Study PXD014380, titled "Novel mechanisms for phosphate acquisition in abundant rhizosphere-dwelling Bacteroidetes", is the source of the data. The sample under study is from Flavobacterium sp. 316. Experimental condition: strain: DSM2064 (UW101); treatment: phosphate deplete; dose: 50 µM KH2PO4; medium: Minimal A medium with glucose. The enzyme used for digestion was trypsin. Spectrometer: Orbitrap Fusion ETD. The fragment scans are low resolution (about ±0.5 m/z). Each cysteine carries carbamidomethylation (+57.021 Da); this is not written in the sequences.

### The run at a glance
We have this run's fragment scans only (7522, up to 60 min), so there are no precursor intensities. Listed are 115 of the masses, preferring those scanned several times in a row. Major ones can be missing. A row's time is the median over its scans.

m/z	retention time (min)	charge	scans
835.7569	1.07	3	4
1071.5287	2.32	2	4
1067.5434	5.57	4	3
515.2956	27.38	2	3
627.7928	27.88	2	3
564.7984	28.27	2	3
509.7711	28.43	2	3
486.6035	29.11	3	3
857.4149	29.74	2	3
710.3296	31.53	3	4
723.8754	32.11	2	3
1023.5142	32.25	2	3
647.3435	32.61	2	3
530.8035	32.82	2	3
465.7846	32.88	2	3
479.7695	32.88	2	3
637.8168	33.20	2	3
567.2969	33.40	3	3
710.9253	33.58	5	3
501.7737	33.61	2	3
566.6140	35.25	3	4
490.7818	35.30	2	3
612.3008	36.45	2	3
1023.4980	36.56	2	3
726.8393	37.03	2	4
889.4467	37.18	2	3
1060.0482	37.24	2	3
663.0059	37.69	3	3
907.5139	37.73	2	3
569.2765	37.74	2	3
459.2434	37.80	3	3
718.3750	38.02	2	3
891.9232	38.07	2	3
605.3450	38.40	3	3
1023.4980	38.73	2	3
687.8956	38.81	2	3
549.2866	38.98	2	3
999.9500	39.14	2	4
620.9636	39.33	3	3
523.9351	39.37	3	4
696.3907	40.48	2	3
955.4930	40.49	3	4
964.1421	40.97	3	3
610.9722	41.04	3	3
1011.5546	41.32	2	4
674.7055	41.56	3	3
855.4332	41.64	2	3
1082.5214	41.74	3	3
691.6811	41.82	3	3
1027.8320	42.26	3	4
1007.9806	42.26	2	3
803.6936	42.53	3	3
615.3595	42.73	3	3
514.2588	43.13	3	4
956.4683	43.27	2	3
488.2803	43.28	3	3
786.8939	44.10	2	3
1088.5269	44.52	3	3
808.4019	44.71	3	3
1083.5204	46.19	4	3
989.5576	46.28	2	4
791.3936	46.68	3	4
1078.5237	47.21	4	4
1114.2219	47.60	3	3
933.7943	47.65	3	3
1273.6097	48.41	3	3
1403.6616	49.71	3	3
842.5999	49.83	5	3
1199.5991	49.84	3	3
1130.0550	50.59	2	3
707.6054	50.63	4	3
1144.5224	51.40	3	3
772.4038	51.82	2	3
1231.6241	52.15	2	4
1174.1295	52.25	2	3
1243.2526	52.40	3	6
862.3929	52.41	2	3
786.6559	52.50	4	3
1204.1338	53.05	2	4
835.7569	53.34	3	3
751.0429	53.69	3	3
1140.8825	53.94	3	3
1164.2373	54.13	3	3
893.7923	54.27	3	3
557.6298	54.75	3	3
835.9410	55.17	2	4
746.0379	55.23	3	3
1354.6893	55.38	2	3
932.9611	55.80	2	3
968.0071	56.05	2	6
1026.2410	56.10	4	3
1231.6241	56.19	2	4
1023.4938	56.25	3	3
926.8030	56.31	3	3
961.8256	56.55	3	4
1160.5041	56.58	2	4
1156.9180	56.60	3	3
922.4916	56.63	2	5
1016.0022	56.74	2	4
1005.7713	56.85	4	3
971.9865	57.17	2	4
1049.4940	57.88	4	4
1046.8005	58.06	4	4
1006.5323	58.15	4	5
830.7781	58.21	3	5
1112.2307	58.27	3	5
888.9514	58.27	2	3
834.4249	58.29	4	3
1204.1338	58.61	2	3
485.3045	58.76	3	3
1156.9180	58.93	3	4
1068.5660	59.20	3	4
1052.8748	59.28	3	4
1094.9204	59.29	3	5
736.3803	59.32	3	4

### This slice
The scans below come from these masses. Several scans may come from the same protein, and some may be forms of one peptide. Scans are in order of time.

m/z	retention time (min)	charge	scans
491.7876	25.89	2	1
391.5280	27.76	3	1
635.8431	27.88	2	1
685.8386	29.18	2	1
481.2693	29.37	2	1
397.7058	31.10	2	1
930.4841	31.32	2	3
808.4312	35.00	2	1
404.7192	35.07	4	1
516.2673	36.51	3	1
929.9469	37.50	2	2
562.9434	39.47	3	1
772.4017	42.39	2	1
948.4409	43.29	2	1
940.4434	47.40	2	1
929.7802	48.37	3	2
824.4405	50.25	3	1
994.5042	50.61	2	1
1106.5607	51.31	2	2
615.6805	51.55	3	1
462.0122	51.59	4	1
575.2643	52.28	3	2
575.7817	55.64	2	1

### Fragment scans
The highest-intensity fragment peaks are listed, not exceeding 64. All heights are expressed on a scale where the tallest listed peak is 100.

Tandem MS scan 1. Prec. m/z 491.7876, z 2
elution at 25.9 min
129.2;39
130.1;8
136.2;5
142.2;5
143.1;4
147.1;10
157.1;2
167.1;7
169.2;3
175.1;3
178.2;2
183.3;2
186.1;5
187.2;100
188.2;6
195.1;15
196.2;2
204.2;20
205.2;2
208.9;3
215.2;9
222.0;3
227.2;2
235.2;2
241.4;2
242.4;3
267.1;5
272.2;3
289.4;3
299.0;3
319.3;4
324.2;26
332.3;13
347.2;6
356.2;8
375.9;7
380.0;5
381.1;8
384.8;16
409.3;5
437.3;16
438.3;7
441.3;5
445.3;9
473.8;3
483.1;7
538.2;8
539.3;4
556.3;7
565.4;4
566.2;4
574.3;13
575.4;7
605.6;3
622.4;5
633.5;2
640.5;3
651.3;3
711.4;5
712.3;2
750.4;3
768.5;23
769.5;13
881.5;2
Interpretation: TIGHEIKGK (0.99)
Source protein: Glutamate dehydrogenase (NU08_1692, A0A444W0T0, Flavobacterium anhuiense)
Explained peaks: 129.2 is y1-H2O, 147.1 is y1, 186.1 is y2-H2O, 187.2 is a2, 204.2 is y2, 215.2 is b2, 272.2 is b3, 332.3 is y3, 356.2 is y6++, 384.8 is y7++, 409.3 is b4, 441.3 is y8++, 445.3 is y4, 538.2 is b5, 556.3 is y5-H2O, 574.3 is y5, 575.4 is y5 iso1, 651.3 is b6, 711.4 is y6, 712.3 is y6 iso1, 750.4 is y7-H2O, 768.5 is y7, 769.5 is y7 iso1, 881.5 is y8

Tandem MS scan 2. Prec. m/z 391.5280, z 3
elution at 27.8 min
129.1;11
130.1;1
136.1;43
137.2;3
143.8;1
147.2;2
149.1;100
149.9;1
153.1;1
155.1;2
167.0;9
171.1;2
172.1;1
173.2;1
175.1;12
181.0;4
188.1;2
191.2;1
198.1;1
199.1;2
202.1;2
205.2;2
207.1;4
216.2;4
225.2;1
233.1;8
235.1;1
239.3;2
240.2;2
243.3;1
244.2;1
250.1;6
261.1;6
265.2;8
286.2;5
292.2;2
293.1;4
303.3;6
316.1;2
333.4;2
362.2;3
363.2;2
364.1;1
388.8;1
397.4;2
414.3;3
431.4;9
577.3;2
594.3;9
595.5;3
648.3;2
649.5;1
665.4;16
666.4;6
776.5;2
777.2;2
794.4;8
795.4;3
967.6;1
Interpretation: TNYEAYQKR (0.99)
Source protein: Dienelactone hydrolase (BB050_02933, A0AAC9D3I4, Flavobacterium anhuiense)
Explained peaks: 136.1 is immonium Y, 175.1 is y1, 188.1 is a2, 216.2 is b2, 286.2 is y2-NH3, 303.3 is y2, 333.4 is y5++, 362.2 is b3-NH3, 414.3 is y3-NH3, 431.4 is y3, 577.3 is y4-NH3, 594.3 is y4, 595.5 is y4 iso1, 665.4 is y5, 666.4 is y5 iso1, 794.4 is y6, 795.4 is y6 iso1

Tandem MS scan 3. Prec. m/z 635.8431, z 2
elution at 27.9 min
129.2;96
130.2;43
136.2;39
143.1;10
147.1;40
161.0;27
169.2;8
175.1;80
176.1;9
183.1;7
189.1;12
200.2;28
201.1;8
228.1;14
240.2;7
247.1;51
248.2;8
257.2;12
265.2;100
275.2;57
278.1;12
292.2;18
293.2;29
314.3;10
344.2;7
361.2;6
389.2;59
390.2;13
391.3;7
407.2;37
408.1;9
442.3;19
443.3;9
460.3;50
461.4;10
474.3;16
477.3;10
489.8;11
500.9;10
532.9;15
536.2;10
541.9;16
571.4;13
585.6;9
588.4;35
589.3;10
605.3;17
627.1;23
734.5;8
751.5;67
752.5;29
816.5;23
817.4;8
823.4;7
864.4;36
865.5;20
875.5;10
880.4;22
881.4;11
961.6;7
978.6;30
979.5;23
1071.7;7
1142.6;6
Interpretation: EYNIYKGQKK (0.99)
Source protein: Formylglycine-generating sulfatase enzyme (BB050_01059, A0AAC9D035, Flavobacterium anhuiense)
Explained peaks: 129.2 is y1-H2O, 136.2 is immonium Y, 147.1 is y1, 257.2 is y2-H2O, 265.2 is a2, 275.2 is y2 or b2-H2O, 293.2 is b2, 389.2 is b3-H2O, 407.2 is b3, 408.1 is b3 iso1, 442.3 is y4-H2O, 460.3 is y4, 461.4 is y4 iso1, 489.8 is y8++ or b8-H2O++, 571.4 is y5-NH3 or y9++, 588.4 is y5, 589.3 is y5 iso1, 627.1 is prec-H2O++, 734.5 is y6-NH3, 751.5 is y6, 752.5 is y6 iso1, 864.4 is y7, 865.5 is y7 iso1, 961.6 is y8-NH3, 978.6 is y8, 979.5 is y8 iso1

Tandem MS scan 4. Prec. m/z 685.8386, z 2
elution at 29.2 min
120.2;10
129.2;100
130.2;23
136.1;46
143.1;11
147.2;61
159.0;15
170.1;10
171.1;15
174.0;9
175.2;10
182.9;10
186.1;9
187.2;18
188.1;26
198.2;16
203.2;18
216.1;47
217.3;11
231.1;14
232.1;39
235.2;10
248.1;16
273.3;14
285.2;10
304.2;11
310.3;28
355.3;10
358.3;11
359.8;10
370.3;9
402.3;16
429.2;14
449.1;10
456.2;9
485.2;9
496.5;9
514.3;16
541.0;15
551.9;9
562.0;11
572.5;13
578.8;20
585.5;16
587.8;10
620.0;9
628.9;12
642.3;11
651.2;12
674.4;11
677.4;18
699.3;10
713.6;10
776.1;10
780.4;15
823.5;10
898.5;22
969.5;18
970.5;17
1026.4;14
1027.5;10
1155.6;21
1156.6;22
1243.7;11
Interpretation: NTGEAGKQAGFYK (0.99)
Source protein: Dienelactone hydrolase (BB050_02933, A0AAC9D3I4, Flavobacterium anhuiense)
Explained peaks: 120.2 is immonium F, 129.2 is y1-H2O, 136.1 is immonium Y, 147.2 is y1, 188.1 is a2, 198.2 is b2-H2O, 216.1 is b2, 273.3 is b3, 310.3 is y2, 402.3 is b4, 456.2 is b5-NH3, 514.3 is y4, 585.5 is y5, 628.9 is y12++, 713.6 is y6, 898.5 is y8, 969.5 is y9, 1155.6 is y11

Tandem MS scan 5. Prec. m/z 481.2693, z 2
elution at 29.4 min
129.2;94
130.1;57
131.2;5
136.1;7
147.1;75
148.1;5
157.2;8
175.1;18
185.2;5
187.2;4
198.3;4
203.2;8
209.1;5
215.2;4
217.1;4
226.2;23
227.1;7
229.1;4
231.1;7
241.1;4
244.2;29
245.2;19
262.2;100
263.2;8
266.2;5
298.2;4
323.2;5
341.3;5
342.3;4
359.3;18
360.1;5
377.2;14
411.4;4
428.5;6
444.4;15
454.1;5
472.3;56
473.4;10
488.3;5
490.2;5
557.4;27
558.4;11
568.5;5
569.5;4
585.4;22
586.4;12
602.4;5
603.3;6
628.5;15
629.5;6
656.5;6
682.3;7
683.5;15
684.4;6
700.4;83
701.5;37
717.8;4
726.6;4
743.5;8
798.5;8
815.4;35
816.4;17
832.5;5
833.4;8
Interpretation: RTTLIDDK (0.99)
Source protein: Formylglycine-generating sulfatase enzyme (BB050_01059, A0AAC9D035, Flavobacterium anhuiense)
Explained peaks: 129.2 is a1, 147.1 is y1, 241.1 is b2-NH3, 244.2 is y2-H2O, 262.2 is y2, 341.3 is b3-H2O, 359.3 is b3, 377.2 is y3, 444.4 is a4, 490.2 is y4, 557.4 is a5, 585.4 is b5, 603.3 is y5, 700.4 is b6, 701.5 is b6 iso1, 798.5 is b7-NH3, 815.4 is b7, 816.4 is b7 iso1

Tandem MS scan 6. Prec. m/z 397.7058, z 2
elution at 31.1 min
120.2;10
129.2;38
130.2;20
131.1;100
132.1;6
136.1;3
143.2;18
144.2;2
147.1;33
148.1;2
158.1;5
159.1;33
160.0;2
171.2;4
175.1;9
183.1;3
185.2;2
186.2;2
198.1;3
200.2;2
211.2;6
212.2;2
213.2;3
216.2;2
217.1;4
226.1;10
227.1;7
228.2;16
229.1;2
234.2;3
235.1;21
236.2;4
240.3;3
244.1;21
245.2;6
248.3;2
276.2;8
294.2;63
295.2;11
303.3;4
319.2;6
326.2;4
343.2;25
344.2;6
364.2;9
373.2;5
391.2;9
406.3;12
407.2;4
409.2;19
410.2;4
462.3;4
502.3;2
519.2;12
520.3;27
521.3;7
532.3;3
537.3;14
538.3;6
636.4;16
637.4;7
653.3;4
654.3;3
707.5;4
Interpretation: SAVQDFK (0.95)
Source protein: Outer membrane protein beta-barrel domain-containing protein (BB050_02377, A0AAC9D0F6, Flavobacterium anhuiense)
Explained peaks: 120.2 is immonium F, 129.2 is y1-H2O, 131.1 is a2, 147.1 is y1, 159.1 is b2, 276.2 is y2-H2O, 294.2 is y2, 391.2 is y3-H2O, 409.2 is y3, 410.2 is y3 iso1, 519.2 is y4-H2O, 520.3 is y4-NH3, 521.3 is y4-NH3 iso1, 537.3 is y4, 538.3 is y4 iso1, 636.4 is y5, 637.4 is y5 iso1, 707.5 is y6

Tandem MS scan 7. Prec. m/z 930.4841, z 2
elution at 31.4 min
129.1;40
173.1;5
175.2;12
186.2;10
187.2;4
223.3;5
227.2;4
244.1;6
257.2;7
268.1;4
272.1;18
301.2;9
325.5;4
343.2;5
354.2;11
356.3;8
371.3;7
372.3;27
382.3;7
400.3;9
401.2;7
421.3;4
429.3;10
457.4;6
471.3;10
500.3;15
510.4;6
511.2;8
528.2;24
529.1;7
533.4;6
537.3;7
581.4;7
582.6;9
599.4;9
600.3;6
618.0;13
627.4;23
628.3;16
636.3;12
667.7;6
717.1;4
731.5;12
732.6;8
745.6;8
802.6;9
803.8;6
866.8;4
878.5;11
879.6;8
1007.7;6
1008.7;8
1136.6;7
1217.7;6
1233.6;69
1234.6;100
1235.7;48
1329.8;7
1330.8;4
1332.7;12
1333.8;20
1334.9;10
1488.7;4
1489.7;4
Interpretation: AGKDGVVPEEKNVYAQR (0.99)
Source protein: Formylglycine-generating sulfatase enzyme (BB050_01059, A0AAC9D035, Flavobacterium anhuiense)
Explained peaks: 129.1 is b2, 175.2 is y1, 257.2 is b3, 354.2 is b4-H2O, 356.3 is y3-H2O, 372.3 is b4, 429.3 is b5, 500.3 is a6, 510.4 is b6-H2O, 511.2 is b6-NH3, 528.2 is b6, 529.1 is b6 iso1, 537.3 is y4, 599.4 is a7, 627.4 is b7, 636.3 is y5, 802.6 is y14++, 866.8 is y15++, 878.5 is y7, 879.6 is y7 iso1, 1007.7 is y8, 1136.6 is y9, 1233.6 is y10, 1332.7 is y11, 1488.7 is y13, 1489.7 is y13 iso1

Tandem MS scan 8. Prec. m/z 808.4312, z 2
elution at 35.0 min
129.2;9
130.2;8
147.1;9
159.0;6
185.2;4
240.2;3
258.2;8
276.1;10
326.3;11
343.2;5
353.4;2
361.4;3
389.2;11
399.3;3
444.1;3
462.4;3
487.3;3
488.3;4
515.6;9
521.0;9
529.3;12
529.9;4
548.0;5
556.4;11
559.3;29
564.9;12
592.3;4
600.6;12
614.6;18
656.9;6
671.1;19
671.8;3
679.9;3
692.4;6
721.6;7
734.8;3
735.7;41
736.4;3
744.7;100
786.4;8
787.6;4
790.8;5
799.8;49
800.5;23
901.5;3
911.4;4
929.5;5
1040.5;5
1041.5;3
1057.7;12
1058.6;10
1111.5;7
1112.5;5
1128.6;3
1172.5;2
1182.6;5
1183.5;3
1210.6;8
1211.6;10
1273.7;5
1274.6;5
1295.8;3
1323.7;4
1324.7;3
Interpretation: WRTDRVNEAVLEK (0.99)
Source protein: Formylglycine-generating sulfatase enzyme (BB050_01059, A0AAC9D035, Flavobacterium anhuiense)
Explained peaks: 129.2 is y1-H2O, 147.1 is y1, 258.2 is y2-H2O, 276.1 is y2, 326.3 is b2-NH3, 343.2 is b2, 389.2 is y3, 444.1 is b3, 488.3 is y4, 529.3 is y9++ or b8++, 559.3 is y5 or b4, 564.9 is b9++, 614.6 is b10++, 671.1 is b11++, 735.7 is b12++, 786.4 is a6, 799.8 is prec-H2O++, 901.5 is y8, 911.4 is b7-NH3, 1057.7 is y9, 1111.5 is b9-NH3, 1112.5 is b9-NH3 iso1, 1128.6 is b9, 1172.5 is y10, 1210.6 is b10-NH3, 1273.7 is y11, 1274.6 is y11 iso1, 1323.7 is b11-NH3, 1324.7 is b11-NH3 iso1

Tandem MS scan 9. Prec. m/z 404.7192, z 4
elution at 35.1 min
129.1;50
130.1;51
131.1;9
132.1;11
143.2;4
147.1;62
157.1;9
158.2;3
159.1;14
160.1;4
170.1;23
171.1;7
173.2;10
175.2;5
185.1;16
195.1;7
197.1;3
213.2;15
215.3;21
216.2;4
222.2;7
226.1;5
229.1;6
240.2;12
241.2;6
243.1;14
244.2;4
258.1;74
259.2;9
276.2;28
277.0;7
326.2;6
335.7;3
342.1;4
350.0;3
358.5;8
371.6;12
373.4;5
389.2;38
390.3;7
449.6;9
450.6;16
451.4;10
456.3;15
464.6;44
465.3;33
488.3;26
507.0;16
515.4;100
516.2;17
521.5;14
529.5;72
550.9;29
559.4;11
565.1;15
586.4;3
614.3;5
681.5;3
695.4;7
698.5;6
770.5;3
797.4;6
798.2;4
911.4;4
The same neutral mass as scan 8, in a different charge state and at about the same time. Shared peaks include that scan's b9++, b10++, y1, y2, y3 and y4.
Interpretation: WRTDRVNEAVLEK (0.99)
Source protein: Formylglycine-generating sulfatase enzyme (BB050_01059, A0AAC9D035, Flavobacterium anhuiense)
Explained peaks: 129.1 is y1-H2O, 130.1 is y1-NH3, 147.1 is y1, 159.1 is immonium W, 276.2 is y2, 326.2 is b2-NH3, 358.5 is b5++, 389.2 is y3, 390.3 is y3 iso1, 464.6 is b7++, 488.3 is y4, 529.5 is y9++ or b8++, 559.4 is y5 or b4, 565.1 is b9++, 614.3 is b10++

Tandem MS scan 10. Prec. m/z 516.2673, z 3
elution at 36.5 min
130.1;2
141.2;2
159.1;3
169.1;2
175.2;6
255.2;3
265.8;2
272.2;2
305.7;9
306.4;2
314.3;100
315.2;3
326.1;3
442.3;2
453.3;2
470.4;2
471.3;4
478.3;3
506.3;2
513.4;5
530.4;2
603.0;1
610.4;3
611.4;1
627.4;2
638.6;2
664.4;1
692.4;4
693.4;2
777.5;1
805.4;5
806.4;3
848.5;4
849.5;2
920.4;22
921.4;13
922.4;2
Interpretation: DRAYWLDPAQRR (0.99)
Source protein: Formylglycine-generating sulfatase enzyme (BB050_01059, A0AAC9D035, Flavobacterium anhuiense)
Explained peaks: 159.1 is immonium W, 175.2 is y1, 255.2 is b2-NH3, 272.2 is b2, 314.3 is y5++, 326.1 is b3-NH3, 442.3 is y3-NH3, 506.3 is b4, 513.4 is y4-NH3, 530.4 is y4, 610.4 is y5-NH3, 611.4 is y5-NH3 iso1, 627.4 is y5, 638.6 is y10++, 692.4 is b5, 693.4 is b5 iso1, 805.4 is b6, 806.4 is b6 iso1, 920.4 is b7, 921.4 is b7 iso1

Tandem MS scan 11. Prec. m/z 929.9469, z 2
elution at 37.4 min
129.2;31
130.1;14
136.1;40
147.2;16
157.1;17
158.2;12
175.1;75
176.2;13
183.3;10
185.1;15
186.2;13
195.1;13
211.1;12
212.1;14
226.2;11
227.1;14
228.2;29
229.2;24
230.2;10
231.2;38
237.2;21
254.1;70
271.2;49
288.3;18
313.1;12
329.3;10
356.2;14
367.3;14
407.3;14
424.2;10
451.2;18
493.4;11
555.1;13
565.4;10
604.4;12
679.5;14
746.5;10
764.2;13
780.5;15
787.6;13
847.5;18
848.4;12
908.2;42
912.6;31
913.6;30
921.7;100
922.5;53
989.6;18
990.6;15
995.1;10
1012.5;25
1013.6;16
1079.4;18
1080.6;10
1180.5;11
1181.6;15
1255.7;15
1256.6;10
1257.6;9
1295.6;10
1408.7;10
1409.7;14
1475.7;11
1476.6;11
Interpretation: NRLGYNETMTNNYLR (0.99)
Source protein: Formylglycine-generating sulfatase enzyme (BB050_01059, A0AAC9D035, Flavobacterium anhuiense)
Explained peaks: 136.1 is immonium Y, 157.1 is y1-H2O, 175.1 is y1, 254.1 is b2-NH3, 271.2 is b2, 288.3 is y2, 356.2 is a3, 367.3 is b3-NH3, 424.2 is b4-NH3, 451.2 is y3, 565.4 is y4, 604.4 is b5, 679.5 is y5, 780.5 is y6, 847.5 is b7, 848.4 is b7 iso1, 1012.5 is y8, 1013.6 is y8 iso1, 1079.4 is b9, 1080.6 is b9 iso1, 1180.5 is b10, 1255.7 is y10, 1256.6 is y10 iso1, 1408.7 is b12, 1475.7 is y12, 1476.6 is y12 iso1

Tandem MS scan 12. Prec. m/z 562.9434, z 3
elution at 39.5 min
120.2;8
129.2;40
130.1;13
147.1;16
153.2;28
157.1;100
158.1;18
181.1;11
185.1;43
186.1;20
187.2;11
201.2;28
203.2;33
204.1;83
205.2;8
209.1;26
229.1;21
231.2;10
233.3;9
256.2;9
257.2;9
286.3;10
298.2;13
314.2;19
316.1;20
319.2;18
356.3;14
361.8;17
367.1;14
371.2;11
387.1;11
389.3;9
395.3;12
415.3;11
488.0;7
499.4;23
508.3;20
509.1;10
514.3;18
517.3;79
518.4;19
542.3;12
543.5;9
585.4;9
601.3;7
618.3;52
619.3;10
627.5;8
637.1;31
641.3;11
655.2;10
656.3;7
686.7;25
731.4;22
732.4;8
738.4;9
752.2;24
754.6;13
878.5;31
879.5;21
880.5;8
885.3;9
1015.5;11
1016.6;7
Interpretation: SPMVADAHFITPTDGK (0.99)
Source protein: a variant or close relative of Endonuclease I (BWK62_11260, A0A246G8Y2, Flavobacterium columnare)
Explained peaks: 120.2 is immonium F, 129.2 is y1-H2O, 147.1 is y1, 157.1 is a2, 185.1 is b2, 204.1 is y2, 316.1 is b3, 319.2 is y3, 415.3 is b4, 508.3 is y9++, 517.3 is y5, 518.4 is y5 iso1, 618.3 is y6, 619.3 is y6 iso1, 637.1 is y12++, 686.7 is y13++, 731.4 is y7, 732.4 is y7 iso1, 752.2 is y14++, 878.5 is y8, 879.5 is y8 iso1, 1015.5 is y9, 1016.6 is y9 iso1

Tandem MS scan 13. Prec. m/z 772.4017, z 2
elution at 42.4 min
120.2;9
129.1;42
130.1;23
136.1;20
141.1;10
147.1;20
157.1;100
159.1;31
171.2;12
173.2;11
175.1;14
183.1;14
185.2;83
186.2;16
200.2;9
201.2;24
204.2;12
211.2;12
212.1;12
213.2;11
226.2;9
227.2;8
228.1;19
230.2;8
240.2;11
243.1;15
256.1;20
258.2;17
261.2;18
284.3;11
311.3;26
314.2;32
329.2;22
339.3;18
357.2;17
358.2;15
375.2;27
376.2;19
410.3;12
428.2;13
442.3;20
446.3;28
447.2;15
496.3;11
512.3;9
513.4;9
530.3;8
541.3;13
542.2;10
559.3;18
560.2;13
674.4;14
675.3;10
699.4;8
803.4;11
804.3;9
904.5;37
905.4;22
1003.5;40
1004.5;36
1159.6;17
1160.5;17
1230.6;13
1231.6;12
Interpretation: ALEAGVVTEDLANGGK (0.99)
Source protein: 3-isopropylmalate dehydrogenase (leuB, A0ABY0L8E1, Flavobacterium anhuiense)
Explained peaks: 129.1 is y1-H2O, 147.1 is y1, 157.1 is a2, 185.2 is b2, 204.2 is y2, 261.2 is y3, 314.2 is b3, 357.2 is y4-H2O or a4, 375.2 is y4, 428.2 is y5-H2O, 442.3 is b5, 446.3 is y5, 513.4 is a6, 541.3 is b6, 559.3 is y6, 674.4 is y7, 803.4 is y8, 904.5 is y9, 905.4 is y9 iso1, 1003.5 is y10, 1159.6 is y12, 1230.6 is y13, 1231.6 is y13 iso1

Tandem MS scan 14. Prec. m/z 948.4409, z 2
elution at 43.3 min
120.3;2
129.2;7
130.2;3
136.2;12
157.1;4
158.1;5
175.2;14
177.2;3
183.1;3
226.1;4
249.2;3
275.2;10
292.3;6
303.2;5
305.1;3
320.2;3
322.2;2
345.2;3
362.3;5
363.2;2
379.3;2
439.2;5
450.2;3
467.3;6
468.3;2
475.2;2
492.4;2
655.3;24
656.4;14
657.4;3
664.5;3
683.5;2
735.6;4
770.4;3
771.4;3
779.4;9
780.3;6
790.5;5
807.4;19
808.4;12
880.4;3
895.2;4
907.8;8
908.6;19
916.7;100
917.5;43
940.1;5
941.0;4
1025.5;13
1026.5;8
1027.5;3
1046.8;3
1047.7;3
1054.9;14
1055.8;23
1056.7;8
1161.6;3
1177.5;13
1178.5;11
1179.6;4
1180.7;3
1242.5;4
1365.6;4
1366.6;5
Interpretation: RYFPQDM(ox)ATDYIGFR (0.99)
Source protein: Formylglycine-generating sulfatase enzyme (BB050_01059, A0AAC9D035, Flavobacterium anhuiense)
Explained peaks: 129.2 is a1, 136.2 is immonium Y, 157.1 is y1-H2O, 158.1 is y1-NH3, 175.2 is y1, 292.3 is a2, 303.2 is b2-NH3, 305.1 is y2-NH3, 320.2 is b2, 322.2 is y2, 362.3 is y3-NH3, 379.3 is y3, 439.2 is a3, 450.2 is b3-NH3, 467.3 is b3, 468.3 is b3 iso1, 475.2 is y4-NH3, 492.4 is y4, 655.3 is y5, 664.5 is a5, 770.4 is y6, 779.4 is a6, 790.5 is b6-NH3, 807.4 is b6, 808.4 is b6 iso1, 1025.5 is b8, 1026.5 is b8 iso1

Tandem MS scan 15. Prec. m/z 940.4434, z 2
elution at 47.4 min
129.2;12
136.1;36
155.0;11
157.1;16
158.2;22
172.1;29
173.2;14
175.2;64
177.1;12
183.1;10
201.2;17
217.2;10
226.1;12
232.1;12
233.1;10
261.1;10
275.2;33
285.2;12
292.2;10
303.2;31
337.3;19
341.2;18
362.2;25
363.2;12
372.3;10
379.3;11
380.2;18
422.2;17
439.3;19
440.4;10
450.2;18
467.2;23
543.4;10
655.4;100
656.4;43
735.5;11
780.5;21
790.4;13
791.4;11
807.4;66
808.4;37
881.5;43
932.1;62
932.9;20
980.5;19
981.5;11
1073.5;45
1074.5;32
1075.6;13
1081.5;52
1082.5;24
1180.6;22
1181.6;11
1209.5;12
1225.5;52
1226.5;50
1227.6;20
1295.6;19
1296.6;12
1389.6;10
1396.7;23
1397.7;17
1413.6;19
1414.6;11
Against scan 14, the neutral mass is about 16.00 Da lighter. Shared peaks include that scan's b3, b6, y1, y3 and y5.
Interpretation: RYFPQDMATDYIGFR (0.90)
Source protein: Formylglycine-generating sulfatase enzyme (BB050_01059, A0AAC9D035, Flavobacterium anhuiense)
Explained peaks: 129.2 is a1, 136.1 is immonium Y, 157.1 is y1-H2O, 175.2 is y1, 292.2 is a2, 303.2 is b2-NH3, 362.2 is y3-NH3, 379.3 is y3, 439.3 is a3, 450.2 is b3-NH3, 467.2 is b3, 655.4 is y5, 656.4 is y5 iso1, 790.4 is b6-NH3, 807.4 is b6, 808.4 is b6 iso1, 1073.5 is y9, 1074.5 is y9 iso1, 1225.5 is b10, 1226.5 is b10 iso1, 1413.6 is y12, 1414.6 is y12 iso1

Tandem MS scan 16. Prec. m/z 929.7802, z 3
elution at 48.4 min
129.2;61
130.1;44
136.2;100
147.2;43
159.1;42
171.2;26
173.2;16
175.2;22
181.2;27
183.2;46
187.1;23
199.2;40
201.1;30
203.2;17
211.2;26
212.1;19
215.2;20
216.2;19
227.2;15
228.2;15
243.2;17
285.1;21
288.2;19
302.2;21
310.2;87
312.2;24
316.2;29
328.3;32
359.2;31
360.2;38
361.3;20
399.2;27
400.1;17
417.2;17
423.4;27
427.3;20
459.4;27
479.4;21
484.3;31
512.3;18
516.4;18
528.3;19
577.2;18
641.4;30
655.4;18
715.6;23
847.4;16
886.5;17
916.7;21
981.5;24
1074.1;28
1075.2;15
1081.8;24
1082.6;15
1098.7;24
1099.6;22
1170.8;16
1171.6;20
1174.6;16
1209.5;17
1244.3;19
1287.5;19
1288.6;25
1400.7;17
Interpretation: LPTEAEWEYAAAADVGQREYNIYK (0.90)
Source protein: Formylglycine-generating sulfatase enzyme (BB050_01059, A0AAC9D035, Flavobacterium anhuiense)
Explained peaks: 129.2 is y1-H2O, 136.2 is immonium Y, 147.2 is y1, 159.1 is immonium W, 183.2 is a2, 211.2 is b2, 310.2 is y2, 312.2 is b3, 423.4 is y3, 484.3 is a5, 512.3 is b5, 641.4 is b6, 916.7 is y16++, 981.5 is y17++, 1074.1 is y18++, 1170.8 is y9

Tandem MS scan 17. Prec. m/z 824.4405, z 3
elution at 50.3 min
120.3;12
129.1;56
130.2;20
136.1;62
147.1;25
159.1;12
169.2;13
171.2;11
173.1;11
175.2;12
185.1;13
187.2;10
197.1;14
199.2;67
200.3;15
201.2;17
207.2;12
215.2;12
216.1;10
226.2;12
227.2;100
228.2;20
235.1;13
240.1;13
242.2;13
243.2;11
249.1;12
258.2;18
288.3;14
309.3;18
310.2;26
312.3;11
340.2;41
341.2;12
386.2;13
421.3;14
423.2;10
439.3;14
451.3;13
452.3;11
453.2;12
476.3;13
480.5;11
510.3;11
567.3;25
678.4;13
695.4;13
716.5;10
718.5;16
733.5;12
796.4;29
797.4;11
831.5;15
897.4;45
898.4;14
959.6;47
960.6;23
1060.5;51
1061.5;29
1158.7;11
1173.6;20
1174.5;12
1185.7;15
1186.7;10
Interpretation: LLEKFSIQPELLYTTQGAEYK (0.99)
Source protein: Outer membrane protein beta-barrel domain-containing protein (BB050_02377, A0AAC9D0F6, Flavobacterium anhuiense)
Explained peaks: 129.1 is y1-H2O, 136.1 is immonium Y, 147.1 is y1, 199.2 is a2, 227.2 is b2, 310.2 is y2, 439.3 is y3, 480.5 is b8++, 510.3 is y4, 567.3 is y5, 695.4 is y6, 718.5 is b6, 796.4 is y7, 797.4 is y7 iso1, 831.5 is b7, 897.4 is y8, 898.4 is y8 iso1, 959.6 is b8, 960.6 is b8 iso1, 1060.5 is y9, 1061.5 is y9 iso1, 1173.6 is y10, 1174.5 is y10 iso1, 1185.7 is b10, 1186.7 is b10 iso1

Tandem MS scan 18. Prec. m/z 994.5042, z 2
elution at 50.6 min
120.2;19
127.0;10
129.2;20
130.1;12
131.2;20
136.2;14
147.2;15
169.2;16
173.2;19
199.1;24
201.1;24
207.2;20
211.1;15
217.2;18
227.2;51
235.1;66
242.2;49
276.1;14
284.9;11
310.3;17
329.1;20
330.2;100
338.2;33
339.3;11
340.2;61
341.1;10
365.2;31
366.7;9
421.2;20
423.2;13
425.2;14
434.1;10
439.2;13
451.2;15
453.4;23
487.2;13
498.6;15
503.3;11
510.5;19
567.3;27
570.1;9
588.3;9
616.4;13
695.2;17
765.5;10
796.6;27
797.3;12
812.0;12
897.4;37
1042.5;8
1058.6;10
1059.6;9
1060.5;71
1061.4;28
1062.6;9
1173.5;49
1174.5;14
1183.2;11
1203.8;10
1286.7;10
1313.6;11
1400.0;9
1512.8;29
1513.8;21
Compared with scan 17, this peptide measures about 483.31 Da lighter. Shared peaks include that scan's y3, y4, y5, y6, y7, y8, y9 and y10. Shifted by that mass: that scan's b6 to 235.1 (b2 here).
Interpretation: FSIQPELLYTTQGAEYK (0.99)
Source protein: Outer membrane protein beta-barrel domain-containing protein (BB050_02377, A0AAC9D0F6, Flavobacterium anhuiense)
Explained peaks: 129.2 is y1-H2O, 136.2 is immonium Y, 147.2 is y1, 207.2 is a2, 217.2 is b2-H2O, 235.1 is b2, 310.3 is y2, 330.2 is b3-H2O, 421.2 is y3-H2O, 439.2 is y3, 510.5 is y4, 567.3 is y5, 695.2 is y6, 796.6 is y7, 797.3 is b7-H2O, 897.4 is y8, 1042.5 is y9-H2O, 1060.5 is y9, 1061.4 is y9 iso1, 1173.5 is y10, 1174.5 is y10 iso1, 1286.7 is y11, 1512.8 is y13, 1513.8 is y13 iso1

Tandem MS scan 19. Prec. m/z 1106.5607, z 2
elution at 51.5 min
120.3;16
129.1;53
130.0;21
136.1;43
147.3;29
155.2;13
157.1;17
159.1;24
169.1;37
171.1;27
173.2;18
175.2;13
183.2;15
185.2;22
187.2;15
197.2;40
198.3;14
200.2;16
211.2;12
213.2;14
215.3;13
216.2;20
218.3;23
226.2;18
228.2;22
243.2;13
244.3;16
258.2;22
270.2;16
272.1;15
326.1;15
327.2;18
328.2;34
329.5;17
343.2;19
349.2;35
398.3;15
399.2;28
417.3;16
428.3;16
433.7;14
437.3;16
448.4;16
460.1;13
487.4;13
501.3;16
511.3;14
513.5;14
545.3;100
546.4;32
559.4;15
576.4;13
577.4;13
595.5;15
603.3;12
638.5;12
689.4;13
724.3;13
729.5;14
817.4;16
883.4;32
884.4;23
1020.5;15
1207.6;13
Interpretation: SAVQDFKNEMGYIAIPVMAK (0.99)
Source protein: Outer membrane protein beta-barrel domain-containing protein (BB050_02377, A0AAC9D0F6, Flavobacterium anhuiense)
Explained peaks: 129.1 is y1-H2O, 136.1 is immonium Y, 147.3 is y1, 159.1 is b2, 200.2 is y2-H2O, 218.3 is y2, 258.2 is b3, 349.2 is y3, 448.4 is y4, 501.3 is b5, 545.3 is y5, 546.4 is y5 iso1, 729.5 is y7, 1207.6 is b11

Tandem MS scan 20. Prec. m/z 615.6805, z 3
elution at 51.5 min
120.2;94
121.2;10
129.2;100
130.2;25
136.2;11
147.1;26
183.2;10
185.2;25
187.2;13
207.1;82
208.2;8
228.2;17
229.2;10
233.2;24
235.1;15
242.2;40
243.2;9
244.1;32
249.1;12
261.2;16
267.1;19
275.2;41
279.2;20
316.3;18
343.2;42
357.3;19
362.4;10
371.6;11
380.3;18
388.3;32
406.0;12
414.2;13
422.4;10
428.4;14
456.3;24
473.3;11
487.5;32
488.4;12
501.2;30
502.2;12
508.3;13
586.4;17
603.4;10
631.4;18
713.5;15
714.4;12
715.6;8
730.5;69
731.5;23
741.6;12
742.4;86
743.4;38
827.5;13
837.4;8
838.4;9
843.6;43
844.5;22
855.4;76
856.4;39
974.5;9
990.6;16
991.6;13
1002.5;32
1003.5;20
Interpretation: no reliable match

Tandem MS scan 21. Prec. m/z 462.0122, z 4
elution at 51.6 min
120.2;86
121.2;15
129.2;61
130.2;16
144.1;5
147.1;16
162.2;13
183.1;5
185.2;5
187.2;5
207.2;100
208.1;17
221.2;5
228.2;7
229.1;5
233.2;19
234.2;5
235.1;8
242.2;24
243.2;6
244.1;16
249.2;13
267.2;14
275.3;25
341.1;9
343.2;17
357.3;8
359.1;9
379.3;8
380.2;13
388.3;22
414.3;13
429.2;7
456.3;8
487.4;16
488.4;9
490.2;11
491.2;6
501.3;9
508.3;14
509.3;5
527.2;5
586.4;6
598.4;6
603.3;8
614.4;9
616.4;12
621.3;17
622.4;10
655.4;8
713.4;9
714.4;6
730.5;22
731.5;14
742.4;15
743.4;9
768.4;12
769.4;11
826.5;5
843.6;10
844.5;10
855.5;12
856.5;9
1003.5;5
Interpretation: unassigned

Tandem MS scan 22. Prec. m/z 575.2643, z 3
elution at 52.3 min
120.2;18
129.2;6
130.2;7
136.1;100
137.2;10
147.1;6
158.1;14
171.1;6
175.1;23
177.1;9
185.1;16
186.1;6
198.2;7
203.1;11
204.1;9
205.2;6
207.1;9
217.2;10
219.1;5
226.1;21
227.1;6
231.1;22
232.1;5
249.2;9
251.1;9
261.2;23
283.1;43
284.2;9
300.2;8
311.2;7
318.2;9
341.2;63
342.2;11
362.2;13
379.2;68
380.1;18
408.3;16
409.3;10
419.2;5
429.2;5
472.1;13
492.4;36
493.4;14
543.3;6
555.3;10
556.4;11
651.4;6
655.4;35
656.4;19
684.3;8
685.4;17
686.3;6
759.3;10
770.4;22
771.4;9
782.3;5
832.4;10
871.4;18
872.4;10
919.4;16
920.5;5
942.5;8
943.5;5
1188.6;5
Relative to scan 15, this peptide measures about 156.10 Da lighter. Recurring here: scan 15's y1, y3 and y5. Moved by the same mass: that scan's b3 to 311.2 (b2 here), b6 to 651.4 (b5 here).
Interpretation: YFPQDMATDYIGFR (0.99)
Source protein: Formylglycine-generating sulfatase enzyme (BB050_01059, A0AAC9D035, Flavobacterium anhuiense)
Explained peaks: 120.2 is immonium F, 136.1 is immonium Y, 158.1 is y1-NH3, 175.1 is y1, 283.1 is a2, 311.2 is b2, 362.2 is y3-NH3, 379.2 is y3, 380.1 is y3 iso1, 408.3 is b3, 472.1 is y8++, 492.4 is y4, 493.4 is y4 iso1, 651.4 is b5, 655.4 is y5, 656.4 is y5 iso1, 770.4 is y6, 771.4 is y6 iso1, 782.3 is b6, 871.4 is y7, 872.4 is y7 iso1, 942.5 is y8, 943.5 is y8 iso1, 1188.6 is y10

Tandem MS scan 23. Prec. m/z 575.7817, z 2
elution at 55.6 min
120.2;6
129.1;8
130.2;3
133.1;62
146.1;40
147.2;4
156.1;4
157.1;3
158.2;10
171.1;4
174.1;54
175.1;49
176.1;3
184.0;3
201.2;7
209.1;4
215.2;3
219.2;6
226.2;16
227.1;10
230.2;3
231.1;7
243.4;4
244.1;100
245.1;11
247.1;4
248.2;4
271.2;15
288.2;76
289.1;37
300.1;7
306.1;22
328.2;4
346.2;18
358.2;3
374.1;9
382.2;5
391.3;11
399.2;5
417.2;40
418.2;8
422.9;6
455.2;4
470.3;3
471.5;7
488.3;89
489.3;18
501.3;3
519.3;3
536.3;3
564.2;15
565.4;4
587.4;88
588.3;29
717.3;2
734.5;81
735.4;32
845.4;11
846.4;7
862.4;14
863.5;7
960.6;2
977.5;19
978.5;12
Interpretation: (ac)-MDQFVAEIR (0.99)
Source protein: Microcystin-dependent protein (BB050_03137, A0AAC9D682, Flavobacterium anhuiense)
Explained peaks: 120.2 is immonium F, 146.1 is a1, 158.2 is y1-NH3, 174.1 is b1, 271.2 is y2-NH3 or b2-H2O, 288.2 is y2, 417.2 is y3, 418.2 is y3 iso1, 470.3 is y4-H2O, 488.3 is y4, 536.3 is a4, 564.2 is b4, 565.4 is b4 iso1, 587.4 is y5, 588.3 is y5 iso1, 734.5 is y6, 735.4 is y6 iso1, 845.4 is b7-H2O, 862.4 is y7, 960.6 is y8-NH3, 977.5 is y8, 978.5 is y8 iso1

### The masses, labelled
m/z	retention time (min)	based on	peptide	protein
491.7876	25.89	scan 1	TIGHEIKGK	Glutamate dehydrogenase (A0A444W0T0)
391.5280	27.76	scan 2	TNYEAYQKR	Dienelactone hydrolase (A0AAC9D3I4)
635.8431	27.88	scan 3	EYNIYKGQKK	Formylglycine-generating sulfatase enzyme (A0AAC9D035)
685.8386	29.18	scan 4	NTGEAGKQAGFYK	Dienelactone hydrolase (A0AAC9D3I4)
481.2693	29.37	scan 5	RTTLIDDK	Formylglycine-generating sulfatase enzyme (A0AAC9D035)
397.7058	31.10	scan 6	SAVQDFK	Outer membrane protein beta-barrel domain-containing protein (A0AAC9D0F6)
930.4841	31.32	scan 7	AGKDGVVPEEKNVYAQR	Formylglycine-generating sulfatase enzyme (A0AAC9D035)
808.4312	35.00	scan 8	WRTDRVNEAVLEK	Formylglycine-generating sulfatase enzyme (A0AAC9D035)
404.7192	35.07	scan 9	WRTDRVNEAVLEK	Formylglycine-generating sulfatase enzyme (A0AAC9D035)
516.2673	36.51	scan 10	DRAYWLDPAQRR	Formylglycine-generating sulfatase enzyme (A0AAC9D035)
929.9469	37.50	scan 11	NRLGYNETMTNNYLR	Formylglycine-generating sulfatase enzyme (A0AAC9D035)
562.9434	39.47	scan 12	SPMVADAHFITPTDGK	a variant or close relative of Endonuclease I (A0A246G8Y2)
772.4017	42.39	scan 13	ALEAGVVTEDLANGGK	leuB
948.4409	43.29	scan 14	RYFPQDM(ox)ATDYIGFR	Formylglycine-generating sulfatase enzyme (A0AAC9D035)
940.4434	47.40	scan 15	RYFPQDMATDYIGFR	Formylglycine-generating sulfatase enzyme (A0AAC9D035)
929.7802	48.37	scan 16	LPTEAEWEYAAAADVGQREYNIYK	Formylglycine-generating sulfatase enzyme (A0AAC9D035)
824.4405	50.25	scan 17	LLEKFSIQPELLYTTQGAEYK	Outer membrane protein beta-barrel domain-containing protein (A0AAC9D0F6)
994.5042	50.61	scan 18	FSIQPELLYTTQGAEYK	Outer membrane protein beta-barrel domain-containing protein (A0AAC9D0F6)
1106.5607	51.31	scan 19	SAVQDFKNEMGYIAIPVMAK	Outer membrane protein beta-barrel domain-containing protein (A0AAC9D0F6)
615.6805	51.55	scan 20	unknown	-
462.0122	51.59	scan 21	unknown	-
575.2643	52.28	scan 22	YFPQDMATDYIGFR	Formylglycine-generating sulfatase enzyme (A0AAC9D035)
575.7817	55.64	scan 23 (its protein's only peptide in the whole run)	(ac)-MDQFVAEIR	Microcystin-dependent protein (A0AAC9D682) (rests on one peptide)

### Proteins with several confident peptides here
- Scans 2 and 4: 2 peptides of Dienelactone hydrolase (BB050_02933, A0AAC9D3I4, Flavobacterium anhuiense). These scans cover residues 92-113 of its 257 residues.
- Scans 3, 5, 7, 8, 9, 10, 11, 14, 15, 16 and 22: 9 peptides of Formylglycine-generating sulfatase enzyme (BB050_01059, A0AAC9D035, Flavobacterium anhuiense). These scans cover residues 141-155, 178-190, 241-257, 268-295, 500-507 and 518-543 of its 561 residues.
- Scans 6, 17, 18 and 19: 4 peptides of Outer membrane protein beta-barrel domain-containing protein (BB050_02377, A0AAC9D0F6, Flavobacterium anhuiense). These scans cover residues 65-105 of its 186 residues.